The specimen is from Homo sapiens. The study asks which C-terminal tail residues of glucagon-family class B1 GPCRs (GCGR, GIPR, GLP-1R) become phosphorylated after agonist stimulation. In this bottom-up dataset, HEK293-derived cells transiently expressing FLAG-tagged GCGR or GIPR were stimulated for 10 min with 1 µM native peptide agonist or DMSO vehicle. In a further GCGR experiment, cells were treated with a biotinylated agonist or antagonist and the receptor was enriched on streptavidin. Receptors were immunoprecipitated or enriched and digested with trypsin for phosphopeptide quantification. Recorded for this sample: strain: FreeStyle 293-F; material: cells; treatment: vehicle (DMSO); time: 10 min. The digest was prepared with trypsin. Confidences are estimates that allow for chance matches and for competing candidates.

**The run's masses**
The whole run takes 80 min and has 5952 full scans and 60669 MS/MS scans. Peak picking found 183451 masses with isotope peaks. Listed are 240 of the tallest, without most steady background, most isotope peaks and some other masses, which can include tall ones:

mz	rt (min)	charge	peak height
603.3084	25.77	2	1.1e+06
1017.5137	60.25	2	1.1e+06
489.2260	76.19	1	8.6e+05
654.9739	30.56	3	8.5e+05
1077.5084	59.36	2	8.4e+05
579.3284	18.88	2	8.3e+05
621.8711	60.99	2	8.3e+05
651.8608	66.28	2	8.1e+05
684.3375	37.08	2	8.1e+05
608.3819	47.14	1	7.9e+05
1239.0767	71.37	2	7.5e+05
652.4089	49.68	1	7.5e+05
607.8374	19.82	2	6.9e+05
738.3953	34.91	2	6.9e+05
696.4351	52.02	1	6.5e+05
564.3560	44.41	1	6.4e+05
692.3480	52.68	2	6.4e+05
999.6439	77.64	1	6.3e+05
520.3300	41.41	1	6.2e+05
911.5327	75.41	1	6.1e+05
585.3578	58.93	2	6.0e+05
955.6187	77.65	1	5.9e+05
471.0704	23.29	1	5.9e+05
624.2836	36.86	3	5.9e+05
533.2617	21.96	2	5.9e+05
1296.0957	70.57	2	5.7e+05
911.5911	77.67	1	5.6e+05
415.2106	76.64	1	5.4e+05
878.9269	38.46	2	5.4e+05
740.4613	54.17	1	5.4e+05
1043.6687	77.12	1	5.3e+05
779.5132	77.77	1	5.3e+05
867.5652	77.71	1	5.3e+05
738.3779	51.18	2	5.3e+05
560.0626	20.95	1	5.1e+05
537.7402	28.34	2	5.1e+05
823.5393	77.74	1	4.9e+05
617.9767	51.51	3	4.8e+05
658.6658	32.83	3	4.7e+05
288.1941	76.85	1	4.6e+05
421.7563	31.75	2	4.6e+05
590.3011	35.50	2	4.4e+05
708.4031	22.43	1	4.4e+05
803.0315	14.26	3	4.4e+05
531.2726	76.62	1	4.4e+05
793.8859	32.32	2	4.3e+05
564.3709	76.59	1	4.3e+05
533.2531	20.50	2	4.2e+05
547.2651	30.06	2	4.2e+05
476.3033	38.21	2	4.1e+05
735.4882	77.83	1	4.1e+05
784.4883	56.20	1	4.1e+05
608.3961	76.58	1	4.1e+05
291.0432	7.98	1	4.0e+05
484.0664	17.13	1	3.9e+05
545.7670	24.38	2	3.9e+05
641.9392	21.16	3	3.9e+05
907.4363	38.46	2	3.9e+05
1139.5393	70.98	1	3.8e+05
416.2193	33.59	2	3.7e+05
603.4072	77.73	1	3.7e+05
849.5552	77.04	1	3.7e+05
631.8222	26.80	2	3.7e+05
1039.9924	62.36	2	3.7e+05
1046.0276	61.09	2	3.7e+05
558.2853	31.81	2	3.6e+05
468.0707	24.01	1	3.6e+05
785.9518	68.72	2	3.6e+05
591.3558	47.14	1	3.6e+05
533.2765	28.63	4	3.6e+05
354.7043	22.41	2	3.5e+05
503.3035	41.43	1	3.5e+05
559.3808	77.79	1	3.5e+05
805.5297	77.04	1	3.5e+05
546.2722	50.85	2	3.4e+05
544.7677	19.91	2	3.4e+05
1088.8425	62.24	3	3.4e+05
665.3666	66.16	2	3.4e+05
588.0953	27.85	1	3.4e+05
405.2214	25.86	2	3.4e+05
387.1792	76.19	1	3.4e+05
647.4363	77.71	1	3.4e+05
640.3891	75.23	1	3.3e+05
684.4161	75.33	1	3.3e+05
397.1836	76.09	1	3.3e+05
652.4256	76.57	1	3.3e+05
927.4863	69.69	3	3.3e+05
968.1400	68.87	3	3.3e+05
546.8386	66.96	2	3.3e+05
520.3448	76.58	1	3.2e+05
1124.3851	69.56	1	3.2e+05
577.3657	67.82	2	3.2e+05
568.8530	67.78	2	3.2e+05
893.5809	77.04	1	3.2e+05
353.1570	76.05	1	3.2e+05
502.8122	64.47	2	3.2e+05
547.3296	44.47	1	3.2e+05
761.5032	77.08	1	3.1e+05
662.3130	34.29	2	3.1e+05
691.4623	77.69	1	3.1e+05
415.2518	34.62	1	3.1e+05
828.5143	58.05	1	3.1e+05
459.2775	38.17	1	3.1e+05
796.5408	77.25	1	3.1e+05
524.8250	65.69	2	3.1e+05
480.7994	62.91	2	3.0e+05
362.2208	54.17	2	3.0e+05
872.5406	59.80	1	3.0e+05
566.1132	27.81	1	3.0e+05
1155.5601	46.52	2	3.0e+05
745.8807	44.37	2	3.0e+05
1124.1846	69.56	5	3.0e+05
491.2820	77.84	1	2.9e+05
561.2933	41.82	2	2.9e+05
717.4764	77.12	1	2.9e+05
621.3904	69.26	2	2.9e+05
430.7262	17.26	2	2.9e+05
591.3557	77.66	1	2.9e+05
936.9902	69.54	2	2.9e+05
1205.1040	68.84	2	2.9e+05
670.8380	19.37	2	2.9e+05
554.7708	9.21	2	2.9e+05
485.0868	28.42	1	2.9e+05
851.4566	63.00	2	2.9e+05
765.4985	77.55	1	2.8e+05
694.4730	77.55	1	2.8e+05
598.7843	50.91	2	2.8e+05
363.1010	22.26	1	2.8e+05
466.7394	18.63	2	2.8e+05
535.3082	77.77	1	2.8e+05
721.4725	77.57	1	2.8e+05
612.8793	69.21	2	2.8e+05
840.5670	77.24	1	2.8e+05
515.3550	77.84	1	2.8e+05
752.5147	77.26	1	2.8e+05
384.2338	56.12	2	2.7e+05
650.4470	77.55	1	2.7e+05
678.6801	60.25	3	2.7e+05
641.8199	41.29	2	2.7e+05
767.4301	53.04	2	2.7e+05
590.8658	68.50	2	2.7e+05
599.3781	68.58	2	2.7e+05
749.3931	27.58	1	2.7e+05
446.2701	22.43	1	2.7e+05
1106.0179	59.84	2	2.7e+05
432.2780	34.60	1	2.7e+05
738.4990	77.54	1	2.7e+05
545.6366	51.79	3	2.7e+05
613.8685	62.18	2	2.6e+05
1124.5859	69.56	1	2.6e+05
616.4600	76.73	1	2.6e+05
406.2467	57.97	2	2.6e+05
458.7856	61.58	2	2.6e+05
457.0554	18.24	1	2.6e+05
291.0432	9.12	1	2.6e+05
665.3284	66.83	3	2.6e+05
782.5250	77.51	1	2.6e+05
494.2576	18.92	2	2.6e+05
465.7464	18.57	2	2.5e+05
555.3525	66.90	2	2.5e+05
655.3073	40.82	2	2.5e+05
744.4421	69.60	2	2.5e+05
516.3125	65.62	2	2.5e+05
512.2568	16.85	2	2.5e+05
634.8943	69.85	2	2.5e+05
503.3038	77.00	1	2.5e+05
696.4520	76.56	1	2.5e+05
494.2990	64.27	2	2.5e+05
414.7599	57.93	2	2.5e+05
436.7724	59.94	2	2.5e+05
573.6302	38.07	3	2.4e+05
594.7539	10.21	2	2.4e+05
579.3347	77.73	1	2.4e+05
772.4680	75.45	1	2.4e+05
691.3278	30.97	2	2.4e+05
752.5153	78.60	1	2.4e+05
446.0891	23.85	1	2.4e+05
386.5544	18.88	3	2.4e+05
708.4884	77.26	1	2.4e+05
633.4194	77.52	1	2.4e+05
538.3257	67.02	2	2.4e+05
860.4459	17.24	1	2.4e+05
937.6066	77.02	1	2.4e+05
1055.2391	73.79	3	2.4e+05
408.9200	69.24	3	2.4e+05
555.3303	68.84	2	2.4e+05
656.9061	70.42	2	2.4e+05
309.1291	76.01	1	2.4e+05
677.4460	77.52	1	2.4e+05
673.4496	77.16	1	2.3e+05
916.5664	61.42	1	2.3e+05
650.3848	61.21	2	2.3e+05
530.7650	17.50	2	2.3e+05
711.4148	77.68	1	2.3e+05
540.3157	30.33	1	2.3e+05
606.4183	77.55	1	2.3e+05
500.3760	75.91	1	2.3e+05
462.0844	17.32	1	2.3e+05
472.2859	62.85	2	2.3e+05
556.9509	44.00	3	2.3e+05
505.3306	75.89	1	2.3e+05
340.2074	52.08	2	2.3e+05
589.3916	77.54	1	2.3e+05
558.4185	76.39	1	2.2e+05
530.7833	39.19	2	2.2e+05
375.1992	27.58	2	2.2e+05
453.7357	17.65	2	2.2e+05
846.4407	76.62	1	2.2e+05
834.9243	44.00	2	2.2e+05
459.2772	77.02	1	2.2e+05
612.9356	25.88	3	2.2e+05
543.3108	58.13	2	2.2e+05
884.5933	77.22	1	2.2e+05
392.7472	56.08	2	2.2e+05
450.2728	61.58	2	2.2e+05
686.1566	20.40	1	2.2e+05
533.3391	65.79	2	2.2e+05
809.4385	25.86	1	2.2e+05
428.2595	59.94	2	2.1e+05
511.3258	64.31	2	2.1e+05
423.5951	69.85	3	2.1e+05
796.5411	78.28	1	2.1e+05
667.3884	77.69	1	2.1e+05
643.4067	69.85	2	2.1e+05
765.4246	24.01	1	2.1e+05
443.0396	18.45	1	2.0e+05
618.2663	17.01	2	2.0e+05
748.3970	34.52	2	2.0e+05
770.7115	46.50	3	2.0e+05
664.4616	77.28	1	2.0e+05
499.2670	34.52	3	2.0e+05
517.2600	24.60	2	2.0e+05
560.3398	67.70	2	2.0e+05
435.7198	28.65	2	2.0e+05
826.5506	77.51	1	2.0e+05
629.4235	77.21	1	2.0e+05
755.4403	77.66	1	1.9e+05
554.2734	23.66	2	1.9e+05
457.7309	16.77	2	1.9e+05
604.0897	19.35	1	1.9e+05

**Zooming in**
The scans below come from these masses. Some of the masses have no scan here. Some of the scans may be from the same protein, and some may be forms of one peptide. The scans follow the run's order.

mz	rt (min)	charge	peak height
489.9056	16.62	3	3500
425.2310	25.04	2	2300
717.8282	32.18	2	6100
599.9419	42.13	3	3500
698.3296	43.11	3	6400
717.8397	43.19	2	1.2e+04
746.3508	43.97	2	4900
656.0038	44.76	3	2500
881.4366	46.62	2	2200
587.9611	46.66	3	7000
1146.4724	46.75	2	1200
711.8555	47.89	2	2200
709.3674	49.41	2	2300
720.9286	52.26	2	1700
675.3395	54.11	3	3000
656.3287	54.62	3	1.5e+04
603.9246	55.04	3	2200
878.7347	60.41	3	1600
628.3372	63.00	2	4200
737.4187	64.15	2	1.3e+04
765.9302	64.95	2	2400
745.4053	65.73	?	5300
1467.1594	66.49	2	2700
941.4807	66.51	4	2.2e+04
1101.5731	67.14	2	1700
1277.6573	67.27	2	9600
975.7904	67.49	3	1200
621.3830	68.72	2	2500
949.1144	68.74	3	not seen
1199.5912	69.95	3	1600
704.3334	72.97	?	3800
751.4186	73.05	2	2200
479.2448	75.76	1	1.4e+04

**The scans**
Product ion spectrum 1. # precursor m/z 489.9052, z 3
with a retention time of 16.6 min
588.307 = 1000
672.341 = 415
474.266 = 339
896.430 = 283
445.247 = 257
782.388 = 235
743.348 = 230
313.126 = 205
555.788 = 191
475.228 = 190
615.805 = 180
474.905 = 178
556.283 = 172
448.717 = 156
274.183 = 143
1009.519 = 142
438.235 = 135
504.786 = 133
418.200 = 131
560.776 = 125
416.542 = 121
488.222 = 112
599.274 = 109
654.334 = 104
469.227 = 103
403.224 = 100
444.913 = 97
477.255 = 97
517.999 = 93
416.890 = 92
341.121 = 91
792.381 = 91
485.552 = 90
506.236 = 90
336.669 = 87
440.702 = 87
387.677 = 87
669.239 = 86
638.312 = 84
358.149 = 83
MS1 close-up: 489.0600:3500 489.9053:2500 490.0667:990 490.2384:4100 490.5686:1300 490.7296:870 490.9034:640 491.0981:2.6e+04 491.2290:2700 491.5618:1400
Marked peaks: y5+ = 588.307; y4+ = 474.266; y8+ = 896.430; y7+ = 782.388; b6+ = 743.348; y10++ = 555.788; y11-NH3++ = 615.805; y8++ = 448.717; y2+ = 274.183; y9+ = 1009.519; y11+++ = 416.542; y3+ = 403.224; b7++ = 440.702; b2+ = 358.149
Interpretation: [+57.0215]-YHTINGHNAEVR
Reliability: 55%
Next best: YH[+57.0215]TINGHNAEVR [20%]

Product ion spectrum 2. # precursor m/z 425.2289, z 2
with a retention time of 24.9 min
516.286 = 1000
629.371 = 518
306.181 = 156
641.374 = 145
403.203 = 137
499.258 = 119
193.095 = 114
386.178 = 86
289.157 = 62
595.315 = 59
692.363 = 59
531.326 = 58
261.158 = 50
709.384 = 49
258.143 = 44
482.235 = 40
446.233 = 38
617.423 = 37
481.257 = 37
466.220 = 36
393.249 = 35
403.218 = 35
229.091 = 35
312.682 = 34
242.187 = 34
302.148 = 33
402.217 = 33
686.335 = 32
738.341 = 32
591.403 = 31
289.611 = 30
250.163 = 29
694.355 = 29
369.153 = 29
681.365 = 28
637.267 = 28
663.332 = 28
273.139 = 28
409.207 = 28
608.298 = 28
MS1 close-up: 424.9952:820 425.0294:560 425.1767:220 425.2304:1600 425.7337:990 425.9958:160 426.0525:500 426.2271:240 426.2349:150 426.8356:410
Marked peaks: none made
Interpretation: unidentified

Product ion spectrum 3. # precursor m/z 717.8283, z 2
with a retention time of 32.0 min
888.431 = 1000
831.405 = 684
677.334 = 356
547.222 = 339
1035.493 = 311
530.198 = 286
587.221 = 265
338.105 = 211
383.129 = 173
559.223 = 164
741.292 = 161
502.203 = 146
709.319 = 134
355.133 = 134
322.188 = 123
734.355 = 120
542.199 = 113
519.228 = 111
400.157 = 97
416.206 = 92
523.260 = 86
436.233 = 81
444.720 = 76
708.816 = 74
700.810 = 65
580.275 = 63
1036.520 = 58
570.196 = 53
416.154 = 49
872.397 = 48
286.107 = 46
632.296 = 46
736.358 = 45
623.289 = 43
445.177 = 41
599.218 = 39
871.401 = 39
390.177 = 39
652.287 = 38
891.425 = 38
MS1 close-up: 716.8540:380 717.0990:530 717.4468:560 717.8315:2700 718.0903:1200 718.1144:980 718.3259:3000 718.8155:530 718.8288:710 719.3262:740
Marked peaks: y9+ = 888.431; y8+ = 831.405; y6+ = 677.334; b6+ = 547.222; y10+ = 1035.493; b6-NH3+ = 530.198; b7-NH3+ = 587.221; b5-NH3+ = 383.129; b9-NH3+ = 741.292; precursor-NH3++ = 709.319; y2+ = 322.188; y7+ = 734.355; a6+ = 519.228; b5+ = 400.157; y8++ = 416.206; y4+ = 523.260; y3+ = 436.233; y9++ = 444.720; precursor-H2O++ = 708.816; y5+ = 580.275; y13++ = 632.296; y13-H2O++ = 623.289; y9-NH3+ = 871.401; y14-NH3++ = 652.287
Interpretation: [+57.0215]-GGGGNFGPGPGSNFR
Reliability: 45%
Next best: none

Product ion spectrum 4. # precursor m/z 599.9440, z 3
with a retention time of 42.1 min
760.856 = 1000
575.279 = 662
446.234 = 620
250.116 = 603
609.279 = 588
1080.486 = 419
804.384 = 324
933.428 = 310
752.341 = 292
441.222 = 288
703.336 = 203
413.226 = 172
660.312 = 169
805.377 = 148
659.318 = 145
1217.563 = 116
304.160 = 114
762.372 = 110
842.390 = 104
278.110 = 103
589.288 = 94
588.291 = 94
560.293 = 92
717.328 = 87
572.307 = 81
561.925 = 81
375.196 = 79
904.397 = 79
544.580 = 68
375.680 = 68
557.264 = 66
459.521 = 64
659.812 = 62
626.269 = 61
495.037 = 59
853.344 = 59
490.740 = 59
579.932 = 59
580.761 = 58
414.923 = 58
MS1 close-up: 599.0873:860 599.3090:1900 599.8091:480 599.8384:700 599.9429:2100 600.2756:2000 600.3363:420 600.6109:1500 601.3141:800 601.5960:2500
Marked peaks: y13++ = 760.856; y5+ = 575.279; y4+ = 446.234; a2+ = 250.116; y10++ = 609.279; y9+ = 1080.486; y7+ = 804.384; y8+ = 933.428; y13-NH3++ = 752.341; GFVH internal = 441.222; y6+ = 703.336; y10+ = 1217.563; y2+ = 304.160; y14++ = 842.390; b2+ = 278.110; y14+++ = 561.925; y3+ = 375.196; y5-H2O+ = 557.264
Interpretation: [+57.0215]-GYGFVHFETQEAAER
Reliability: 75%
Next best: none

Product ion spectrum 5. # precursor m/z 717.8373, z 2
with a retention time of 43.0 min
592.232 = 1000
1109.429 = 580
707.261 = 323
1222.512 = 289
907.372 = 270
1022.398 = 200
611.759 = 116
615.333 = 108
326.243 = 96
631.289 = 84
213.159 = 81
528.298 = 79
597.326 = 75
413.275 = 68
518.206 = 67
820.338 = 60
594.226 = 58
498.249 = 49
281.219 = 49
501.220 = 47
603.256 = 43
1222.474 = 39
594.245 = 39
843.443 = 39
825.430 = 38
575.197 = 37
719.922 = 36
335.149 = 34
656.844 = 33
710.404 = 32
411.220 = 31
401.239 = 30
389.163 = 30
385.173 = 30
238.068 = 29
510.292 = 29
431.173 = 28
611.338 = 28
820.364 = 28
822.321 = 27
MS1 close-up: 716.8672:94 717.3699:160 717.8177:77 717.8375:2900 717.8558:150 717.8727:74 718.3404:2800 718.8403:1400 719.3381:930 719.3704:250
Marked peaks: y4+ = 592.232; y9+ = 1109.429; y5+ = 707.261; y10+ = 1222.512; y7+ = 907.372; y8+ = 1022.398; y10++ = 611.759; b6+ = 615.333; b3+ = 326.243; b2+ = 213.159; b5+ = 528.298; b6-H2O+ = 597.326; b4+ = 413.275; y6+ = 820.338; b8+ = 843.443; b8-H2O+ = 825.430; y2+ = 335.149; b7-H2O+ = 710.404; b5-H2O+ = 510.292; DSLD internal = 431.173
Interpretation: VLISDSLDPC[+57.0215]C[+57.0215]R
Reliability: 99%
Next best: none

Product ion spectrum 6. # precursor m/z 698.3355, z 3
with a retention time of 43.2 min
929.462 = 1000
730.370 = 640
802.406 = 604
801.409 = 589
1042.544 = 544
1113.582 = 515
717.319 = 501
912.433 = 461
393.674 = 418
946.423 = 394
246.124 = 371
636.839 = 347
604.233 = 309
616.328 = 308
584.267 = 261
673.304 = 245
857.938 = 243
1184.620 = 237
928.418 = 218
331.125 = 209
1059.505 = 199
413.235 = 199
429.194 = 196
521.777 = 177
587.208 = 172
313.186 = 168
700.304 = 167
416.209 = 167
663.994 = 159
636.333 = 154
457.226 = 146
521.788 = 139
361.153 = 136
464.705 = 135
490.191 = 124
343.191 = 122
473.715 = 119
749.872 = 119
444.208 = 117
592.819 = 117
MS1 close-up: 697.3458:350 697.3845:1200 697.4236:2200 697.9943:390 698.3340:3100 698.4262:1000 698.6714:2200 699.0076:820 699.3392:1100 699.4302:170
Marked peaks: y15++ = 802.406; b6+ = 717.319; b9+ = 946.423; a2+ = 246.124; b5+ = 604.233; y16-H2O++ = 857.938; b9-H2O+ = 928.418; SEN internal = 331.125; b10+ = 1059.505; b5-NH3+ = 587.208; AIQ internal = 313.186; b6-NH3+ = 700.304; y12-H2O++ = 636.333; b3+ = 361.153; b4+ = 490.191; LSEN internal = 444.208
Interpretation: C[+57.0215]LSENISAAIQANGEM[+57.0215]VTK
Reliability: 25%
Next best: C[+57.0215]LSENISAAIQANGE[+57.0215]MVTK [15%]

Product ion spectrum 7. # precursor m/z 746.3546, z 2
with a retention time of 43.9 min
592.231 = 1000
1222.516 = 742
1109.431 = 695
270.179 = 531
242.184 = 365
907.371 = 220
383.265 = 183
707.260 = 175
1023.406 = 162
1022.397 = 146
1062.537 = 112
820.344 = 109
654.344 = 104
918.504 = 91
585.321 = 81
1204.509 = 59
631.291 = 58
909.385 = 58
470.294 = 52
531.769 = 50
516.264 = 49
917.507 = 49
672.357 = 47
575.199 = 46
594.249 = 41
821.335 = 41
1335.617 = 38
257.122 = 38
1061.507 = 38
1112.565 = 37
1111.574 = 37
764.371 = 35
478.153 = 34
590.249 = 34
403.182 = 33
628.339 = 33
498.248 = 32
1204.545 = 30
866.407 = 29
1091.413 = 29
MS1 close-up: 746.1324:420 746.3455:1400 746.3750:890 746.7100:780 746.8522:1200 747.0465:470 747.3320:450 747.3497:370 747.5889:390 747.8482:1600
Compared with scan 5, this peptide measures about 57.03 Da heavier. Recurring here: that scan's y4+, y5+, y6+, y7+, y8+, y9+ and y10+. Moved by the same mass: that scan's b5+ to 585.321, b6+ to 672.357.
Marked peaks: y4+ = 592.231; y10+ = 1222.516; y9+ = 1109.431; b2+ = 270.179; a2+ = 242.184; y7+ = 907.371; b3+ = 383.265; y5+ = 707.260; y8+ iso1 = 1023.406; y8+ = 1022.397; y6+ = 820.344; b6-H2O+ = 654.344; b5+ = 585.321; y10-H2O+ = 1204.509; b4+ = 470.294; b6+ = 672.357; y4-NH3+ = 575.199; y11+ = 1335.617; y3-NH3+ = 478.153; ISDS internal = 403.182; y9-H2O+ = 1091.413
Interpretation: [+57.0215]-VLISDSLDPC[+57.0215]C[+57.0215]R
Reliability: 85%
Next best: none

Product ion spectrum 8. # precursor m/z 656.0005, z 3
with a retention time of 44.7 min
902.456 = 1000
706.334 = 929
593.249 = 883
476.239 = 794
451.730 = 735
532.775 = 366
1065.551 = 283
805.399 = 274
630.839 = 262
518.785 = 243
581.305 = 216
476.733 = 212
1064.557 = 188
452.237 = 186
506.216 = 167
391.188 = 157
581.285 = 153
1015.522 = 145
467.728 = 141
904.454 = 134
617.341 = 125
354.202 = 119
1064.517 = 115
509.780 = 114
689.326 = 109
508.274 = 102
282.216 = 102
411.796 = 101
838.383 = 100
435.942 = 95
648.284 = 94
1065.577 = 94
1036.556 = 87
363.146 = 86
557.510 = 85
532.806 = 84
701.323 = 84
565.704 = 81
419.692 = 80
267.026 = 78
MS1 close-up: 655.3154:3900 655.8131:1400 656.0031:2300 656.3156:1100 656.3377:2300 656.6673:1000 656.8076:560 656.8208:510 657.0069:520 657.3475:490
Marked peaks: y8+ = 902.456; y6+ = 706.334; y5+ = 593.249; b8++ = 476.239; y8++ = 451.730; b9++ = 532.775; y7+ = 805.399; b11++ = 630.839; b10++ = 581.305; b9+ = 1064.557; y4+ = 506.216; y3+ = 391.188; y9+ = 1015.522; y9++ = 508.274; a9+ = 1036.556
Interpretation: LLHSFHSELPVLSDSER
Reliability: 90%
Next best: none

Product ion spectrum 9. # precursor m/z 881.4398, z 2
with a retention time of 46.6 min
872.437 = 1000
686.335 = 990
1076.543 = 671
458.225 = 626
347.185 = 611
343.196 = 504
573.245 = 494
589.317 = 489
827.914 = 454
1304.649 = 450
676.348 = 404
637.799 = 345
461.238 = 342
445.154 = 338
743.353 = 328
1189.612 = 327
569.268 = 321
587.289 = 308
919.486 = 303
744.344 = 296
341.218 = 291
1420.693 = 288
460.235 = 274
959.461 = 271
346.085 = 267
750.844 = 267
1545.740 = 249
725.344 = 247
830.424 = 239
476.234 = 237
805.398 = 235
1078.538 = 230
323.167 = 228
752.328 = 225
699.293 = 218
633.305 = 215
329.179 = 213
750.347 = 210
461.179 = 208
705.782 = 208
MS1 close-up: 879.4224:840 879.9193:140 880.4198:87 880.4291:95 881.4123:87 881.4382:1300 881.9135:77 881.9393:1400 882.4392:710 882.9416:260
Marked peaks: precursor-H2O++ = 872.437; b6+ = 686.335; y10+ = 1076.543; b4+ = 458.225; b3+ = 343.196; b5+ = 573.245; y5+ = 589.317; y12+ = 1304.649; y6+ = 676.348; VDDD internal = 445.154; b7+ = 743.353; y11+ = 1189.612; b11++ = 587.289; DDD internal = 346.085; b7-H2O+ = 725.344; y4+ = 476.234; y7+ = 805.398; y3-H2O+ = 329.179
Interpretation: KVDDDLGTIESLEEAK
Reliability: 99%
Next best: none

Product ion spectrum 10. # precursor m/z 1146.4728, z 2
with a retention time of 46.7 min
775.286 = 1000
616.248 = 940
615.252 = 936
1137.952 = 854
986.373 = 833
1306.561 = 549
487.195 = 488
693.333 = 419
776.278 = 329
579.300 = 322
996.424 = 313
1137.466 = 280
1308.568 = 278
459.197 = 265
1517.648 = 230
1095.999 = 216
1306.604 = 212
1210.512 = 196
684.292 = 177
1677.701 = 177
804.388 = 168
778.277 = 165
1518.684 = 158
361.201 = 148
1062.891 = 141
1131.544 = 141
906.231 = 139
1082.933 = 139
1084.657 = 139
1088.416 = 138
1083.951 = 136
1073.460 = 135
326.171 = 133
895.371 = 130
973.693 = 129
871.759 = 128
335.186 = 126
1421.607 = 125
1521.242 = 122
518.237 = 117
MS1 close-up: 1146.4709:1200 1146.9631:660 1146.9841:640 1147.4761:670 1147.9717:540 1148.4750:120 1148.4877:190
Marked peaks: b6+ = 775.286; b5+ = 615.252; precursor-NH3++ = 1137.952; b8+ = 986.373; y11+ = 1306.561; b4+ = 487.195; y4+ = 579.300; y16++ = 996.424; precursor-H2O++ = 1137.466; a4+ = 459.197; y13+ = 1517.648; y14+ = 1677.701; y6-NH3+ = 804.388; y2+ = 361.201; y18-H2O++ = 1073.460
Interpretation: [+57.0215]-AGDWQC[+57.0215]PNPGC[+57.0215]GNQNFAWR
Reliability: 40%
Next best: none

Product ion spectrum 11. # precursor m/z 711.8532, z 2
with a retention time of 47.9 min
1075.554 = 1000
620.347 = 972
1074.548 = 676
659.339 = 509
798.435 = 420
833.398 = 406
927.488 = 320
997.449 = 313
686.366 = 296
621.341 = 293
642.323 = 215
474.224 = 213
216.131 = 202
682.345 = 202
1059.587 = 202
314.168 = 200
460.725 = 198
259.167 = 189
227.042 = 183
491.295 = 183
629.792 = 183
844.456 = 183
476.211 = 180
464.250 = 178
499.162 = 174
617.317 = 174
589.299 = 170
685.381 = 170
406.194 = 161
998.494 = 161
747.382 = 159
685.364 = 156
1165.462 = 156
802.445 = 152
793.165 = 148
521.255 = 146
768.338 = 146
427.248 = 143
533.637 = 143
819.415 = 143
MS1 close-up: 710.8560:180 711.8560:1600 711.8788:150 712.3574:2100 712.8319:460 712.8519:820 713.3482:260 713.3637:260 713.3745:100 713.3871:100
Marked peaks: y6+ = 833.398; b3+ = 314.168; b4+ = 427.248
Interpretation: ALELYEQLC[+57.0215]QR
Reliability: 90%
Next best: none

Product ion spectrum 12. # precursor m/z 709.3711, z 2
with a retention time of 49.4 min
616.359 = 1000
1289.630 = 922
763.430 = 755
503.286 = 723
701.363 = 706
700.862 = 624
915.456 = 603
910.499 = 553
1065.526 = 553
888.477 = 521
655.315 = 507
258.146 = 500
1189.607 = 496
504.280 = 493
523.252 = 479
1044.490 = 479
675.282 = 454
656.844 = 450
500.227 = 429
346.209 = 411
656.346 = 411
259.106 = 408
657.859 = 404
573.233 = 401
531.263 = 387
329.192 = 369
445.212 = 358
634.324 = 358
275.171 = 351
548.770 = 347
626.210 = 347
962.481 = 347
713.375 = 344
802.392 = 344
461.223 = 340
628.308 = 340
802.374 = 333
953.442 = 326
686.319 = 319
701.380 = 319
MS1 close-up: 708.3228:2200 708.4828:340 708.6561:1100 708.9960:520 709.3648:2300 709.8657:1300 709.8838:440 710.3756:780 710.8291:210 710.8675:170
Marked peaks: y5+ = 616.359; y10+ = 1289.630; y6+ = 763.430; y4+ = 503.286; precursor-NH3++ iso1 = 701.363; precursor-NH3++ = 700.862; b7+ = 915.456; y7+ = 910.499; b5+ = 655.315; y2-NH3+ = 258.146; b8+ = 1044.490; DYFF internal = 573.233; y2+ = 275.171; b6+ = 802.374
Interpretation: KTDYFFLEVQK
Reliability: 99%
Next best: none

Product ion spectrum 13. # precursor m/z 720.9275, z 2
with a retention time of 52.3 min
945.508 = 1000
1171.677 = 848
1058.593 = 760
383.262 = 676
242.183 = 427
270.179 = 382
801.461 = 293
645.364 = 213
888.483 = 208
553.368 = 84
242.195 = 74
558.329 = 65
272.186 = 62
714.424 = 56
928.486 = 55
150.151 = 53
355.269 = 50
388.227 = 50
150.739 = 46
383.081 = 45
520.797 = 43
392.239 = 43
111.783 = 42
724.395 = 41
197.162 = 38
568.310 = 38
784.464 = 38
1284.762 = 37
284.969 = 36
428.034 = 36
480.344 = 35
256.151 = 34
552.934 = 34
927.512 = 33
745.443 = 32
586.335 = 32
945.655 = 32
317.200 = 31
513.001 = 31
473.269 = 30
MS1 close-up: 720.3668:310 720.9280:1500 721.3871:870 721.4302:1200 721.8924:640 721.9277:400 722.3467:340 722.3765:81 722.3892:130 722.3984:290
Marked peaks: y11+ = 945.508; y13+ = 1171.677; y12+ = 1058.593; b3+ = 383.262; a2+ = 242.183; b2+ = 270.179; y9+ = 801.461; y7+ = 645.364; y10+ = 888.483; b5+ = 553.368; y6+ = 558.329; y11-NH3+ = 928.486; a3+ = 355.269; y4+ = 388.227; y12-H2O++ = 520.797; y14+ = 1284.762; y11-H2O+ = 927.512; y13++ = 586.335
Interpretation: [+57.0215]-VIIIGSGVSGLAAAR
Reliability: 85%
Next best: none

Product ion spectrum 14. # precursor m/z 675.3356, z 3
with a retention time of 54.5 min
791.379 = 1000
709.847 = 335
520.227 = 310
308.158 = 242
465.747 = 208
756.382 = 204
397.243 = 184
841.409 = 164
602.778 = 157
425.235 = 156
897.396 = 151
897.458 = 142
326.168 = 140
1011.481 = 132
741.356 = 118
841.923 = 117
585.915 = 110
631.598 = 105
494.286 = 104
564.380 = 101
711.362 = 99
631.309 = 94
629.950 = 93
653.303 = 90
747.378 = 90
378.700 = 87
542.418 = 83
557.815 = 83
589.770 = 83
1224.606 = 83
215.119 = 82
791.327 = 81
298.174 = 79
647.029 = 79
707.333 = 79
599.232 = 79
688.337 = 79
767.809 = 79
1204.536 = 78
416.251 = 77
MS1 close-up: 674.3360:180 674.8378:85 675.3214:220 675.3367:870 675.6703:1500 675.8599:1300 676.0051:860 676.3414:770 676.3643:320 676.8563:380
Marked peaks: y12++ = 791.379; y11++ = 709.847; y4+ = 520.227; y9++ = 602.778; b4-H2O+ = 425.235; y7+ = 897.396; y14++ = 897.458; b3-H2O+ = 326.168; y10++ = 653.303; b10-H2O+ = 1224.606; y9+ = 1204.536
Interpretation: ETLVYLTH[+57.0215]LDYVDTER
Reliability: 40%
Next best: none

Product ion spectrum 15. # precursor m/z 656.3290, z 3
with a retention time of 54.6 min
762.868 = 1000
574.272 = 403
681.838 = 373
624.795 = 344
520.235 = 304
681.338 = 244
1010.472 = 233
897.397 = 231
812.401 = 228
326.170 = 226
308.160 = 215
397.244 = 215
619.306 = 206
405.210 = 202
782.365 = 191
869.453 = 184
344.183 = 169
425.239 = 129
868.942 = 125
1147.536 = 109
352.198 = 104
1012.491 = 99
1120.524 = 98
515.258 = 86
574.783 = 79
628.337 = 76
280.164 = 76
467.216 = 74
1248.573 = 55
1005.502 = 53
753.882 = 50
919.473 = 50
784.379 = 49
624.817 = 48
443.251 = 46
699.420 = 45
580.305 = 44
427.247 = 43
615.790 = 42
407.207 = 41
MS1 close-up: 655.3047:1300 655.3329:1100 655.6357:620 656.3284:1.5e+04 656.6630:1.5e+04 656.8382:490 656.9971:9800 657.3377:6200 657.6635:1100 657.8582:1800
Marked peaks: y12++ = 762.868; y9++ = 574.272; y11++ iso1 = 681.838; y10++ = 624.795; y4+ = 520.235; y11++ = 681.338; y8+ = 1010.472; y7+ = 897.397; y13++ = 812.401; b3-H2O+ = 326.170; y5+ = 619.306; y3+ = 405.210; y6+ = 782.365; b3+ = 344.183; b4-H2O+ = 425.239; y14++ = 868.942; y9+ = 1147.536; LTH internal = 352.198; YLTH internal = 515.258; y10+ = 1248.573; y15++ = 919.473; b4+ = 443.251; y10-H2O++ = 615.790
Interpretation: ETLVYLTHLDYVDTER
Reliability: 99%
Next best: none

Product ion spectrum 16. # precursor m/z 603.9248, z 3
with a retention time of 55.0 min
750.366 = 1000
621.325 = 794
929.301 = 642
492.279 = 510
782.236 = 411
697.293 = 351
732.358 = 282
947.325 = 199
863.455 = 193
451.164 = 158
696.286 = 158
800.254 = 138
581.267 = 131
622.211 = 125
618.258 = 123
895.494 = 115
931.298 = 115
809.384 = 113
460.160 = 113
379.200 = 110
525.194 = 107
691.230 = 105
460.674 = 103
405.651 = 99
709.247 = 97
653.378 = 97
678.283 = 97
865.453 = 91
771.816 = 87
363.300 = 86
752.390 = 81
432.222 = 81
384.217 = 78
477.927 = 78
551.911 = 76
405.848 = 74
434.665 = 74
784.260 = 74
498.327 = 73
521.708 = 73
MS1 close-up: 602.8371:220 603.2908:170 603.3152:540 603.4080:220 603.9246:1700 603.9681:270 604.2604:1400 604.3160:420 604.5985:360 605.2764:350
Marked peaks: y6+ = 750.366; y5+ = 621.325; b7-H2O+ = 929.301; y4+ = 492.279; b6-H2O+ = 782.236; y6-H2O+ = 732.358; b7+ = 947.325; y7+ = 863.455; b6+ = 800.254; b5-H2O+ = 622.211; y3+ = 379.200; b4+ = 525.194; b8-H2O++ = 521.708
Interpretation: EEEHDC[+57.0215]FLEEIMTK
Reliability: 99%
Next best: none

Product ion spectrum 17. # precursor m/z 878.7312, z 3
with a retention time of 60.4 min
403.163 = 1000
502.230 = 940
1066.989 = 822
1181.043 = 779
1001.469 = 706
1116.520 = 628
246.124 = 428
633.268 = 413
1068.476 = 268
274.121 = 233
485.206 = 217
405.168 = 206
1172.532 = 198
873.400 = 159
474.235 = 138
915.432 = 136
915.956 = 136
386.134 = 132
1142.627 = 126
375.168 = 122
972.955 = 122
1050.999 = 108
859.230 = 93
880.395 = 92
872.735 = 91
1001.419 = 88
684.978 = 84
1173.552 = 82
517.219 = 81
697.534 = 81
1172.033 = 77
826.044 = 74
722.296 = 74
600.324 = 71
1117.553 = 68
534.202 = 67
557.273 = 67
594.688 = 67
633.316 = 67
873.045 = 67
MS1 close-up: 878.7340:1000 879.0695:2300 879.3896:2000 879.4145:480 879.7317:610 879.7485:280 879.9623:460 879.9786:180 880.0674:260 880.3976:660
Marked peaks: b3+ = 403.163; b4+ = 502.230; y19++ = 1066.989; y21++ = 1181.043; y18++ = 1001.469; y20++ = 1116.520; a2+ = 246.124; b5+ = 633.268; b2+ = 274.121; y21-NH3++ = 1172.532; a4+ = 474.235; y16++ = 915.432; y10+ = 1142.627; a3+ = 375.168; y17++ = 972.955; precursor-H2O+++ = 872.735; y21-H2O++ = 1172.033
Interpretation: C[+57.0215]IEVMGDGC[+57.0215]LNNEHFEELGGILK
Reliability: 90%
Next best: none

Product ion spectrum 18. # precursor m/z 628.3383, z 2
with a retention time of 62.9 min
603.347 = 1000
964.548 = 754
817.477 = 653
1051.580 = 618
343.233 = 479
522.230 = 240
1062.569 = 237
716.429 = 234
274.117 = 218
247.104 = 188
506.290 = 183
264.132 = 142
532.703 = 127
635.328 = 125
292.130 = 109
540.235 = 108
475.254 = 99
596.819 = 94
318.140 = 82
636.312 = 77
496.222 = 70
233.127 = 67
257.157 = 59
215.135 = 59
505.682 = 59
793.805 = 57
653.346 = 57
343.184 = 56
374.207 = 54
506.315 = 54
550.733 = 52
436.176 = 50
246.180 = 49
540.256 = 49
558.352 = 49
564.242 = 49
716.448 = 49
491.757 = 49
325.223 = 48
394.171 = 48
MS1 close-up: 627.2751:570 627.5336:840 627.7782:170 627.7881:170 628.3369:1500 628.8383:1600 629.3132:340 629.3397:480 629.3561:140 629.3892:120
Marked peaks: y5+ = 603.347; y8+ = 964.548; y7+ = 817.477; y9+ = 1051.580; y3+ = 343.233; b4-H2O+ = 522.230; y6+ = 716.429; b2-H2O+ = 274.117; y4+ = 506.290; a2+ = 264.132; b2+ = 292.130; b4+ = 540.235; TLPY internal = 475.254; LPY internal = 374.207; y2+ = 246.180; y3-H2O+ = 325.223
Interpretation: [+57.0215]-FSFTLPYPVK
Reliability: 90%
Next best: none

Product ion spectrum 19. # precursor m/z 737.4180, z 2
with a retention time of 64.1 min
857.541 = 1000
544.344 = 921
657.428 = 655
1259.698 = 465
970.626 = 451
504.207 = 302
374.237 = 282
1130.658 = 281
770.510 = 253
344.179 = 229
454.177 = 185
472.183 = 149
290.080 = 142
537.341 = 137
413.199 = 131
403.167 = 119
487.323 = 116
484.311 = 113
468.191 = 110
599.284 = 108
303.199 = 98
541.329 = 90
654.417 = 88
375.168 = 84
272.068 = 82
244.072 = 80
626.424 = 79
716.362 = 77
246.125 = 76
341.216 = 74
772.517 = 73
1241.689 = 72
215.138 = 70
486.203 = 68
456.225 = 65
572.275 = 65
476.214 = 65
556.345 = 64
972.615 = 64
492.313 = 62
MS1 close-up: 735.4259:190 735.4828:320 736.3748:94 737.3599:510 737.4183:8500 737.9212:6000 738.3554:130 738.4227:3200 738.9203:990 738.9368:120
Marked peaks: y9+ = 857.541; y6+ = 544.344; y7+ = 657.428; y12+ = 1259.698; y10+ = 970.626; b4+ = 504.207; y4+ = 374.237; y11+ = 1130.658; y8+ = 770.510; b3+ = 344.179; EC[+57.0215] internal = 290.080; y5+ = 487.323; b5-H2O+ = 599.284; y3+ = 303.199; EC[+57.0215]-H2O internal = 272.068; GLAV internal = 341.216; y12-H2O+ = 1241.689; b2+ = 215.138; b4-H2O+ = 486.203; a4+ = 476.214
Interpretation: TIEC[+57.0215]ISLIGLAVGK
Reliability: 99%
Next best: none

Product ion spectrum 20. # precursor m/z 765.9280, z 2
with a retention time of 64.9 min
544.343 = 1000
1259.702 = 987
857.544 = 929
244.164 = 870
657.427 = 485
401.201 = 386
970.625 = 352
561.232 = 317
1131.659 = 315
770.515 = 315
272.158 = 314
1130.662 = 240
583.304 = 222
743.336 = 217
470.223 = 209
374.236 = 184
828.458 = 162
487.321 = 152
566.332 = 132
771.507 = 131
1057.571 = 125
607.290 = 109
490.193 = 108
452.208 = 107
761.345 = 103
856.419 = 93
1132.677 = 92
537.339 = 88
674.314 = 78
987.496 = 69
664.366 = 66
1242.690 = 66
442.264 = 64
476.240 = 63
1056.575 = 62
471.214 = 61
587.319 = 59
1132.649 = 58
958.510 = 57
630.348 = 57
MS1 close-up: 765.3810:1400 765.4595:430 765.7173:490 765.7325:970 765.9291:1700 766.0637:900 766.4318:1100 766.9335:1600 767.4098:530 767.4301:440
Against scan 19, the neutral mass is about 57.02 Da heavier. Recurring here: scan 19's y5+, y6+, y7+, y8+, y9+, y10+, y11+ and y12+. Shifted by that mass: scan 19's b2+ to 272.158, b3+ to 401.201, b4+ to 561.232.
Marked peaks: y6+ = 544.343; y12+ = 1259.702; y9+ = 857.544; a2+ = 244.164; y7+ = 657.427; b3+ = 401.201; y10+ = 970.625; b4+ = 561.232; y11+ iso1 = 1131.659; y8+ = 770.515; b2+ = 272.158; y11+ = 1130.662; b6-H2O+ = 743.336; y4+ = 374.236; y5+ = 487.321; EC[+57.0215]IS internal = 490.193; b6+ = 761.345; b7-H2O+ = 856.419; b5+ = 674.314; y12++ = 630.348
Interpretation: [+57.0215]-TIEC[+57.0215]ISLIGLAVGK
Reliability: 60%
Next best: none

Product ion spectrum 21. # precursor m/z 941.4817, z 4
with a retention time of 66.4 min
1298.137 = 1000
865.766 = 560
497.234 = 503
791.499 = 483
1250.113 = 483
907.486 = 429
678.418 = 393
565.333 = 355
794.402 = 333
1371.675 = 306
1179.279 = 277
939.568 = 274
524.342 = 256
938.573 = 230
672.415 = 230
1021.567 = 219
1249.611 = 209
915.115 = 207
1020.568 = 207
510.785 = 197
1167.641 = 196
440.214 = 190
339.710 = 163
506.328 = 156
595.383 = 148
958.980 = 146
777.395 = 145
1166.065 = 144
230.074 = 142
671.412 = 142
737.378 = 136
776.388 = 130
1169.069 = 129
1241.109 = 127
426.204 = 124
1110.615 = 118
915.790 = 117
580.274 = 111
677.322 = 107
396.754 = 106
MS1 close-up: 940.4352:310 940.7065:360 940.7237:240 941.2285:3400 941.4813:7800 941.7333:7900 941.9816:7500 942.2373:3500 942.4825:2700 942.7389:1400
Marked peaks: none made
Interpretation: unknown

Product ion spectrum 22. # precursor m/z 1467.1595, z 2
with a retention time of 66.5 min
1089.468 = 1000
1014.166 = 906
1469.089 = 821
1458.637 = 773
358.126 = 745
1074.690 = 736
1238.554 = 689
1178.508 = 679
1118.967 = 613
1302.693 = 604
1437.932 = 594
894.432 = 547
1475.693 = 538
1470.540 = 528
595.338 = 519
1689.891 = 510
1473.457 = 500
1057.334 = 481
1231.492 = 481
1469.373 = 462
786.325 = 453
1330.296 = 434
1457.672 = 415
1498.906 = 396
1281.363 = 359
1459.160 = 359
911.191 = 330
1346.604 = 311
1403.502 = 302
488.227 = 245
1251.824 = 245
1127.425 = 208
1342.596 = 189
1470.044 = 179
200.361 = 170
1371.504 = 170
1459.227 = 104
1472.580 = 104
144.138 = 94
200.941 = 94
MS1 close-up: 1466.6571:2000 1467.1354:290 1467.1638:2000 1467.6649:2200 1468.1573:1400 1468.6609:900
Marked peaks: none made
Interpretation: none found

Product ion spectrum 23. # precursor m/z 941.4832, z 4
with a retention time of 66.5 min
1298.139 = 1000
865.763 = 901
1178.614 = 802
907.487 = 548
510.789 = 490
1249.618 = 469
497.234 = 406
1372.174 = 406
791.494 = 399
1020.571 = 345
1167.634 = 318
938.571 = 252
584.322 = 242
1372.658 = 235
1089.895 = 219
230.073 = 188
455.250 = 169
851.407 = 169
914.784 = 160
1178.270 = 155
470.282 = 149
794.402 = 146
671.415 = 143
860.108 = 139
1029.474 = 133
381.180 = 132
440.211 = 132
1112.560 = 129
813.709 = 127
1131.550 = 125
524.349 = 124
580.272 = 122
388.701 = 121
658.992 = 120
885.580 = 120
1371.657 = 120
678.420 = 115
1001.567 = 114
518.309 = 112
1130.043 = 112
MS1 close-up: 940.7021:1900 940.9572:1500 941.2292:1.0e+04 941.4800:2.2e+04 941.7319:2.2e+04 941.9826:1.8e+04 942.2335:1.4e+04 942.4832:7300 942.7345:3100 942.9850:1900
Marked peaks: none made
Interpretation: unknown

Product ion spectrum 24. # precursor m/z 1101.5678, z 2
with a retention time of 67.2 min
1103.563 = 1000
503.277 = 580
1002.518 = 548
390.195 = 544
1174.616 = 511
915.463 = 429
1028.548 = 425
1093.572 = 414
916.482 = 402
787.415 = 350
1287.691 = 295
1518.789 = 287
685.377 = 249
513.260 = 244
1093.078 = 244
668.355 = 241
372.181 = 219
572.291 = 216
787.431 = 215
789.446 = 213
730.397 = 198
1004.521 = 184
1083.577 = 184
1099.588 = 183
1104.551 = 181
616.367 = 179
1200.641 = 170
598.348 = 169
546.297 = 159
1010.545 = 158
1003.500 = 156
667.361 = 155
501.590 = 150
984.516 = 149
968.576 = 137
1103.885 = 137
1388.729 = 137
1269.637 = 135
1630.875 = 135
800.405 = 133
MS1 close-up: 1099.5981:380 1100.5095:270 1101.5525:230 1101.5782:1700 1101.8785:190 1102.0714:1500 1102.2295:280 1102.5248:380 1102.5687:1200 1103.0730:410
Marked peaks: y10+ = 1103.563; y4+ = 503.277; y9+ = 1002.518; y3+ = 390.195; y11+ = 1174.616; b8+ = 915.463; b9+ = 1028.548; precursor-NH3++ iso1 = 1093.572; b12+ = 1287.691; b6+ = 685.377; precursor-NH3++ = 1093.078; b3+ = 372.181; b5+ = 572.291; y7+ = 787.431; y6+ = 730.397; b10+ = 1099.588; y5+ = 616.367; b11+ = 1200.641; y5-H2O+ = 598.348; b9-H2O+ = 1010.545; b6-H2O+ = 667.361; y9-H2O+ = 984.516; y13+ = 1388.729; b12-H2O+ = 1269.637; y15+ = 1630.875
Interpretation: LEESLLETLATSQGNILENK
Reliability: 99%
Next best: none

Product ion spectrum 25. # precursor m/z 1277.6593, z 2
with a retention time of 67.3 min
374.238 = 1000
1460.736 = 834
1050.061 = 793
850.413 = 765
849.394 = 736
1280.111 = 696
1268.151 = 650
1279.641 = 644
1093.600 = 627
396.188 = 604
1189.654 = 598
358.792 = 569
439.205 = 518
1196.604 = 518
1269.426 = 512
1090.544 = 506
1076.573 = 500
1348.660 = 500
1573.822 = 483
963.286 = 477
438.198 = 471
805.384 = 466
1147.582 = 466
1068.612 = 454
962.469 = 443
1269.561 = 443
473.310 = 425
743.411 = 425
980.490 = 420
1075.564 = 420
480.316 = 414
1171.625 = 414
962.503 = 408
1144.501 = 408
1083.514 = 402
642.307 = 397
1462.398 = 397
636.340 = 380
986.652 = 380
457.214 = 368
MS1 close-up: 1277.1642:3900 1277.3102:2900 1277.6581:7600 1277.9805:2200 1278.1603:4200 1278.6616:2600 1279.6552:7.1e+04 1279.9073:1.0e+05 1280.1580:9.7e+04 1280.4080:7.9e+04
Marked peaks: y3+ = 374.238; y13+ = 1460.736; b8-H2O+ = 849.394; precursor-H2O++ = 1268.151; b10+ = 1093.600; b11-NH3+ = 1189.654; b10-NH3+ = 1076.573; y14+ = 1573.822; b4-H2O+ = 438.198; y4+ = 473.310; b9+ = 980.490; b10-H2O+ = 1075.564; b9-H2O+ = 962.503
Interpretation: EPQTPTNVIILSEAEEESLVLNK isolated at M+1
Reliability: 35%
Next best: none

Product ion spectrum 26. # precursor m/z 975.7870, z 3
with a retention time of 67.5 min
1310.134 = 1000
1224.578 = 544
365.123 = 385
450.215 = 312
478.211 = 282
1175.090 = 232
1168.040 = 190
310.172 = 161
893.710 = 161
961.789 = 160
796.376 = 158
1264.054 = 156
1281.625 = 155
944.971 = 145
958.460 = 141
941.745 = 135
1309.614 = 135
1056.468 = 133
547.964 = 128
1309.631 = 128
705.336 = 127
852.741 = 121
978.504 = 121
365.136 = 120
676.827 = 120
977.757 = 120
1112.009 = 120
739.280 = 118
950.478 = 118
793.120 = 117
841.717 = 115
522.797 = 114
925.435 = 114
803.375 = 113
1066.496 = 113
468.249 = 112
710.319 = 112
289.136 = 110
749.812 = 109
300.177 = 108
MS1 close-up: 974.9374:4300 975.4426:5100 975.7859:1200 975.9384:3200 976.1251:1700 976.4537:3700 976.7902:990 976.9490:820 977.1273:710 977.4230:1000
Marked peaks: y22++ = 1224.578; b3+ = 365.123; a4+ = 450.215; b4+ = 478.211; y21++ = 1168.040; y2+ = 310.172; y24++ = 1309.631; b6+ = 705.336; y4+ = 468.249
Interpretation: FC[+57.0215]GIINISVEGLHDVMTEDPETGTYK
Reliability: 90%
Next best: none

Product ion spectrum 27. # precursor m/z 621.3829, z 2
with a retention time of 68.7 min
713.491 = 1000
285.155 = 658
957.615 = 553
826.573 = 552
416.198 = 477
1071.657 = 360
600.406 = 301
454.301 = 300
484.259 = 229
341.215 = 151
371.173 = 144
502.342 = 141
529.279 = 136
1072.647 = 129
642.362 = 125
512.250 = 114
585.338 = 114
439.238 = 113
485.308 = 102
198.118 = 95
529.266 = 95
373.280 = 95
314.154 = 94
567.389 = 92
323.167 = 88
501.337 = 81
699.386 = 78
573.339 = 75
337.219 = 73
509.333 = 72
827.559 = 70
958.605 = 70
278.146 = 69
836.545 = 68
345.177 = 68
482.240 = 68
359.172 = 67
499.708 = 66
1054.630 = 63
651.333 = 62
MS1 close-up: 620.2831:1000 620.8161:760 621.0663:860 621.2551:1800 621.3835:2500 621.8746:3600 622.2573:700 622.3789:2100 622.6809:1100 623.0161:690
Marked peaks: y6+ = 713.491; b2+ = 285.155; y8+ = 957.615; y7+ = 826.573; b3+ = 416.198; y9+ = 1071.657; y5+ = 600.406; ILVQ internal = 454.301; LVQ internal = 341.215; b4+ = 529.279; b5+ = 642.362; b4-NH3+ = 512.250; y3+ = 373.280; y4+ = 501.337; NMI internal = 359.172; y9-NH3+ = 1054.630
Interpretation: [+57.0215]-LNMILVQILK
Reliability: 85%
Next best: none

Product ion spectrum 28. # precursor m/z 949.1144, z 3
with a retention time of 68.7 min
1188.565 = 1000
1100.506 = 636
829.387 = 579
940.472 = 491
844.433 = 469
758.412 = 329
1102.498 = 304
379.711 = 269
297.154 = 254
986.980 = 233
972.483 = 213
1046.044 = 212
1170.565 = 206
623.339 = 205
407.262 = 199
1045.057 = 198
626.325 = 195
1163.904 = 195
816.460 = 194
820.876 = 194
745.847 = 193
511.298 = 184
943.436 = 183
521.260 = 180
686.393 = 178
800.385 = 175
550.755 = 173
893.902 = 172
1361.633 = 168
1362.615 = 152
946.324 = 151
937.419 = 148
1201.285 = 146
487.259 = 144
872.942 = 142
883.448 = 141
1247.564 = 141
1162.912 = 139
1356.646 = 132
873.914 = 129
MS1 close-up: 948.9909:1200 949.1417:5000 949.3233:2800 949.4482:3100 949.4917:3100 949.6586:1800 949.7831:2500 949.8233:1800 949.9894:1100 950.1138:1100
Marked peaks: b10+ = 1188.565; y9+ = 1100.506; y14++ = 829.387; y8+ = 940.472; b7+ = 844.433; PAQ internal = 297.154; b8+ = 972.483; b10-H2O+ = 1170.565; y5+ = 623.339; y3+ = 407.262; b5+ = 626.325; y14-NH3++ = 820.876; b4+ = 511.298; precursor-NH3+++ = 943.436; b9-H2O++ = 521.260; y9++ = 550.755; y15++ = 893.902; y11+ = 1361.633; y16++ = 937.419; y7+ = 883.448; y10+ = 1247.564; b12+ = 1356.646
Interpretation: HFLLDFAQSEPAQNFC[+57.0215]GPYSELFK
Reliability: 99%
Next best: none

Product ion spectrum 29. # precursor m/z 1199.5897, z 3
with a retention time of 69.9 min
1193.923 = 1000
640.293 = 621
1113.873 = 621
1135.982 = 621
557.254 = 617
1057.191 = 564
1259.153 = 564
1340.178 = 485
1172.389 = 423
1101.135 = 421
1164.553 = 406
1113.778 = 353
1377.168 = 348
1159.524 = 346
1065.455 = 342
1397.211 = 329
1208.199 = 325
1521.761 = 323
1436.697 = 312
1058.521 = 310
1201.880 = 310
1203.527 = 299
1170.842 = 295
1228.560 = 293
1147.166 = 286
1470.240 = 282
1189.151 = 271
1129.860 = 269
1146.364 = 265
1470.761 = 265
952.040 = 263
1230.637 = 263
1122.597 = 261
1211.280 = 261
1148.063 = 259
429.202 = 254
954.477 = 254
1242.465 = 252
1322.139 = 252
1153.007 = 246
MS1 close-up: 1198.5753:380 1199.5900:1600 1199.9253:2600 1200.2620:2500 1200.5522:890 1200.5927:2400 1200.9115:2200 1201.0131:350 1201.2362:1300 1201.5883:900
Marked peaks: precursor-NH3+++ = 1193.923; b6-H2O+ = 640.293; b5+ = 557.254; b19++ = 1159.524; b9-NH3+ = 1065.455; y25++ = 1470.240; b4+ = 429.202; b22++ = 1322.139
Interpretation: EEAVQTFNYLC[+57.0215]DLIESNH[+57.0215]PIVLGPNNTNLPK
Reliability: 25%
Next best: EEAVQTFNYLC[+57.0215]DLIE[+57.0215]SNHPIVLGPNNTNLPK [5%]

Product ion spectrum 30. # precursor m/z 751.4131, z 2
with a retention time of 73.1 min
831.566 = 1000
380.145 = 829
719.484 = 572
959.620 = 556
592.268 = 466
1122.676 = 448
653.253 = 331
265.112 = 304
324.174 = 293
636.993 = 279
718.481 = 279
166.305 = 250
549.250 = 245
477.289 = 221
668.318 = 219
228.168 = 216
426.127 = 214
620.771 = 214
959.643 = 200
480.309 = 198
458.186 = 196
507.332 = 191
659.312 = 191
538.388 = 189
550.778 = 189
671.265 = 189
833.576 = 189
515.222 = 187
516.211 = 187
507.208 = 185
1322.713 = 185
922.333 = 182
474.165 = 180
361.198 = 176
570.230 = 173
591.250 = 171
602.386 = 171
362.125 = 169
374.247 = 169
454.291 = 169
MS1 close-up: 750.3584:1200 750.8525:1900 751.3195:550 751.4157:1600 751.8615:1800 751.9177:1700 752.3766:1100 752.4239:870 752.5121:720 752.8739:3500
Marked peaks: y7+ = 831.566; b3+ = 380.145; y8+ = 959.620; y9+ = 1122.676; b5-H2O+ = 653.253; y6+ = 718.481; y2-H2O+ = 228.168; y8++ = 480.309; b5+ = 671.265; y5-NH3+ = 602.386; b3-H2O+ = 362.125
Interpretation: DTYYQLVLFLVK
Reliability: 90%
Next best: none

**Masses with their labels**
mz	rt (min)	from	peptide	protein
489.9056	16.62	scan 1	[+57.0215]-YHTINGHNAEVR (uncertain)	HNRNPA2B1, if the peptide is right
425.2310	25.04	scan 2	unknown	-
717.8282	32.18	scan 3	[+57.0215]-GGGGNFGPGPGSNFR (only a guess)	HNRNPA2B1, if the peptide is right
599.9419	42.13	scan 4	[+57.0215]-GYGFVHFETQEAAER (uncertain)	PABPC1, if the peptide is right
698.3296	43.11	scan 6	C[+57.0215]LSENISAAIQANGEM[+57.0215]VTK (only a guess)	XPO1, if the peptide is right
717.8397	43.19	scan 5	VLISDSLDPC[+57.0215]C[+57.0215]R	PHGDH
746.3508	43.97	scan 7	[+57.0215]-VLISDSLDPC[+57.0215]C[+57.0215]R	PHGDH
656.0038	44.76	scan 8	LLHSFHSELPVLSDSER	NUP88
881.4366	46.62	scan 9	KVDDDLGTIESLEEAK	MYH10
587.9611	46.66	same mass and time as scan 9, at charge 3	KVDDDLGTIESLEEAK	MYH10
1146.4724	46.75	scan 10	[+57.0215]-AGDWQC[+57.0215]PNPGC[+57.0215]GNQNFAWR (only a guess)	EWSR1, if the peptide is right
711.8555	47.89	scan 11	ALELYEQLC[+57.0215]QR	DYNC2H1
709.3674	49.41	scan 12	KTDYFFLEVQK	ZZEF1
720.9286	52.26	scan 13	[+57.0215]-VIIIGSGVSGLAAAR	KDM1A
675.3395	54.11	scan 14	ETLVYLTH[+57.0215]LDYVDTER (only a guess)	XPO1, if the peptide is right
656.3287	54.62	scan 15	ETLVYLTHLDYVDTER	XPO1
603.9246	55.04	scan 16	EEEHDC[+57.0215]FLEEIMTK	IMPDH2
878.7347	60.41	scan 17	C[+57.0215]IEVMGDGC[+57.0215]LNNEHFEELGGILK	IPO5
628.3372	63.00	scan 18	[+57.0215]-FSFTLPYPVK	HACD3
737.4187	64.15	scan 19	TIEC[+57.0215]ISLIGLAVGK	IPO5
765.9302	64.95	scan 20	[+57.0215]-TIEC[+57.0215]ISLIGLAVGK (uncertain)	IPO5, if the peptide is right
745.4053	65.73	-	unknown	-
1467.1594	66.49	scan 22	unknown	-
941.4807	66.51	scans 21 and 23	unknown	-
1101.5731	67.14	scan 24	LEESLLETLATSQGNILENK	DYNC2H1
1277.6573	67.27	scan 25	EPQTPTNVIILSEAEEESLVLNK isolated at M+1 (only a guess)	NUP88, if the peptide is right
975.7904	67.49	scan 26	FC[+57.0215]GIINISVEGLHDVMTEDPETGTYK	IPO11
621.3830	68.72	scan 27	[+57.0215]-LNMILVQILK	XPO1
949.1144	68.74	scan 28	HFLLDFAQSEPAQNFC[+57.0215]GPYSELFK	ZZEF1
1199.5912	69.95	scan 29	EEAVQTFNYLC[+57.0215]DLIESNH[+57.0215]PIVLGPNNTNLPK (only a guess)	IPO5, if the peptide is right
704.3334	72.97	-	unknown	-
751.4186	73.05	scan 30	DTYYQLVLFLVK	ZZEF1
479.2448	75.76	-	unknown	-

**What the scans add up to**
- Scans 11 and 24: 2 peptides of Cytoplasmic dynein 2 heavy chain 1 (DYNC2H1, Q8NCM8). These scans cover residues 1962-1972 and 3436-3455 of its 4307 residues.
- Scans 12, 28 and 30: 3 peptides of Zinc finger ZZ-type and EF-hand domain-containing protein 1 (ZZEF1, O43149). These scans cover residues 1289-1312, 1646-1657 and 2491-2501 of its 2961 residues.
- Scans 15 and 27: 2 peptides of Exportin-1 (XPO1, O14980). These scans cover residues 130-139 and 459-474 of its 1071 residues. Scans 6 and 14 may belong here too.
- Scans 17 and 19: 2 peptides of Importin-5 (IPO5, O00410). These scans cover residues 557-570 and 776-798 of its 1097 residues. Scans 20 and 29 may belong here too.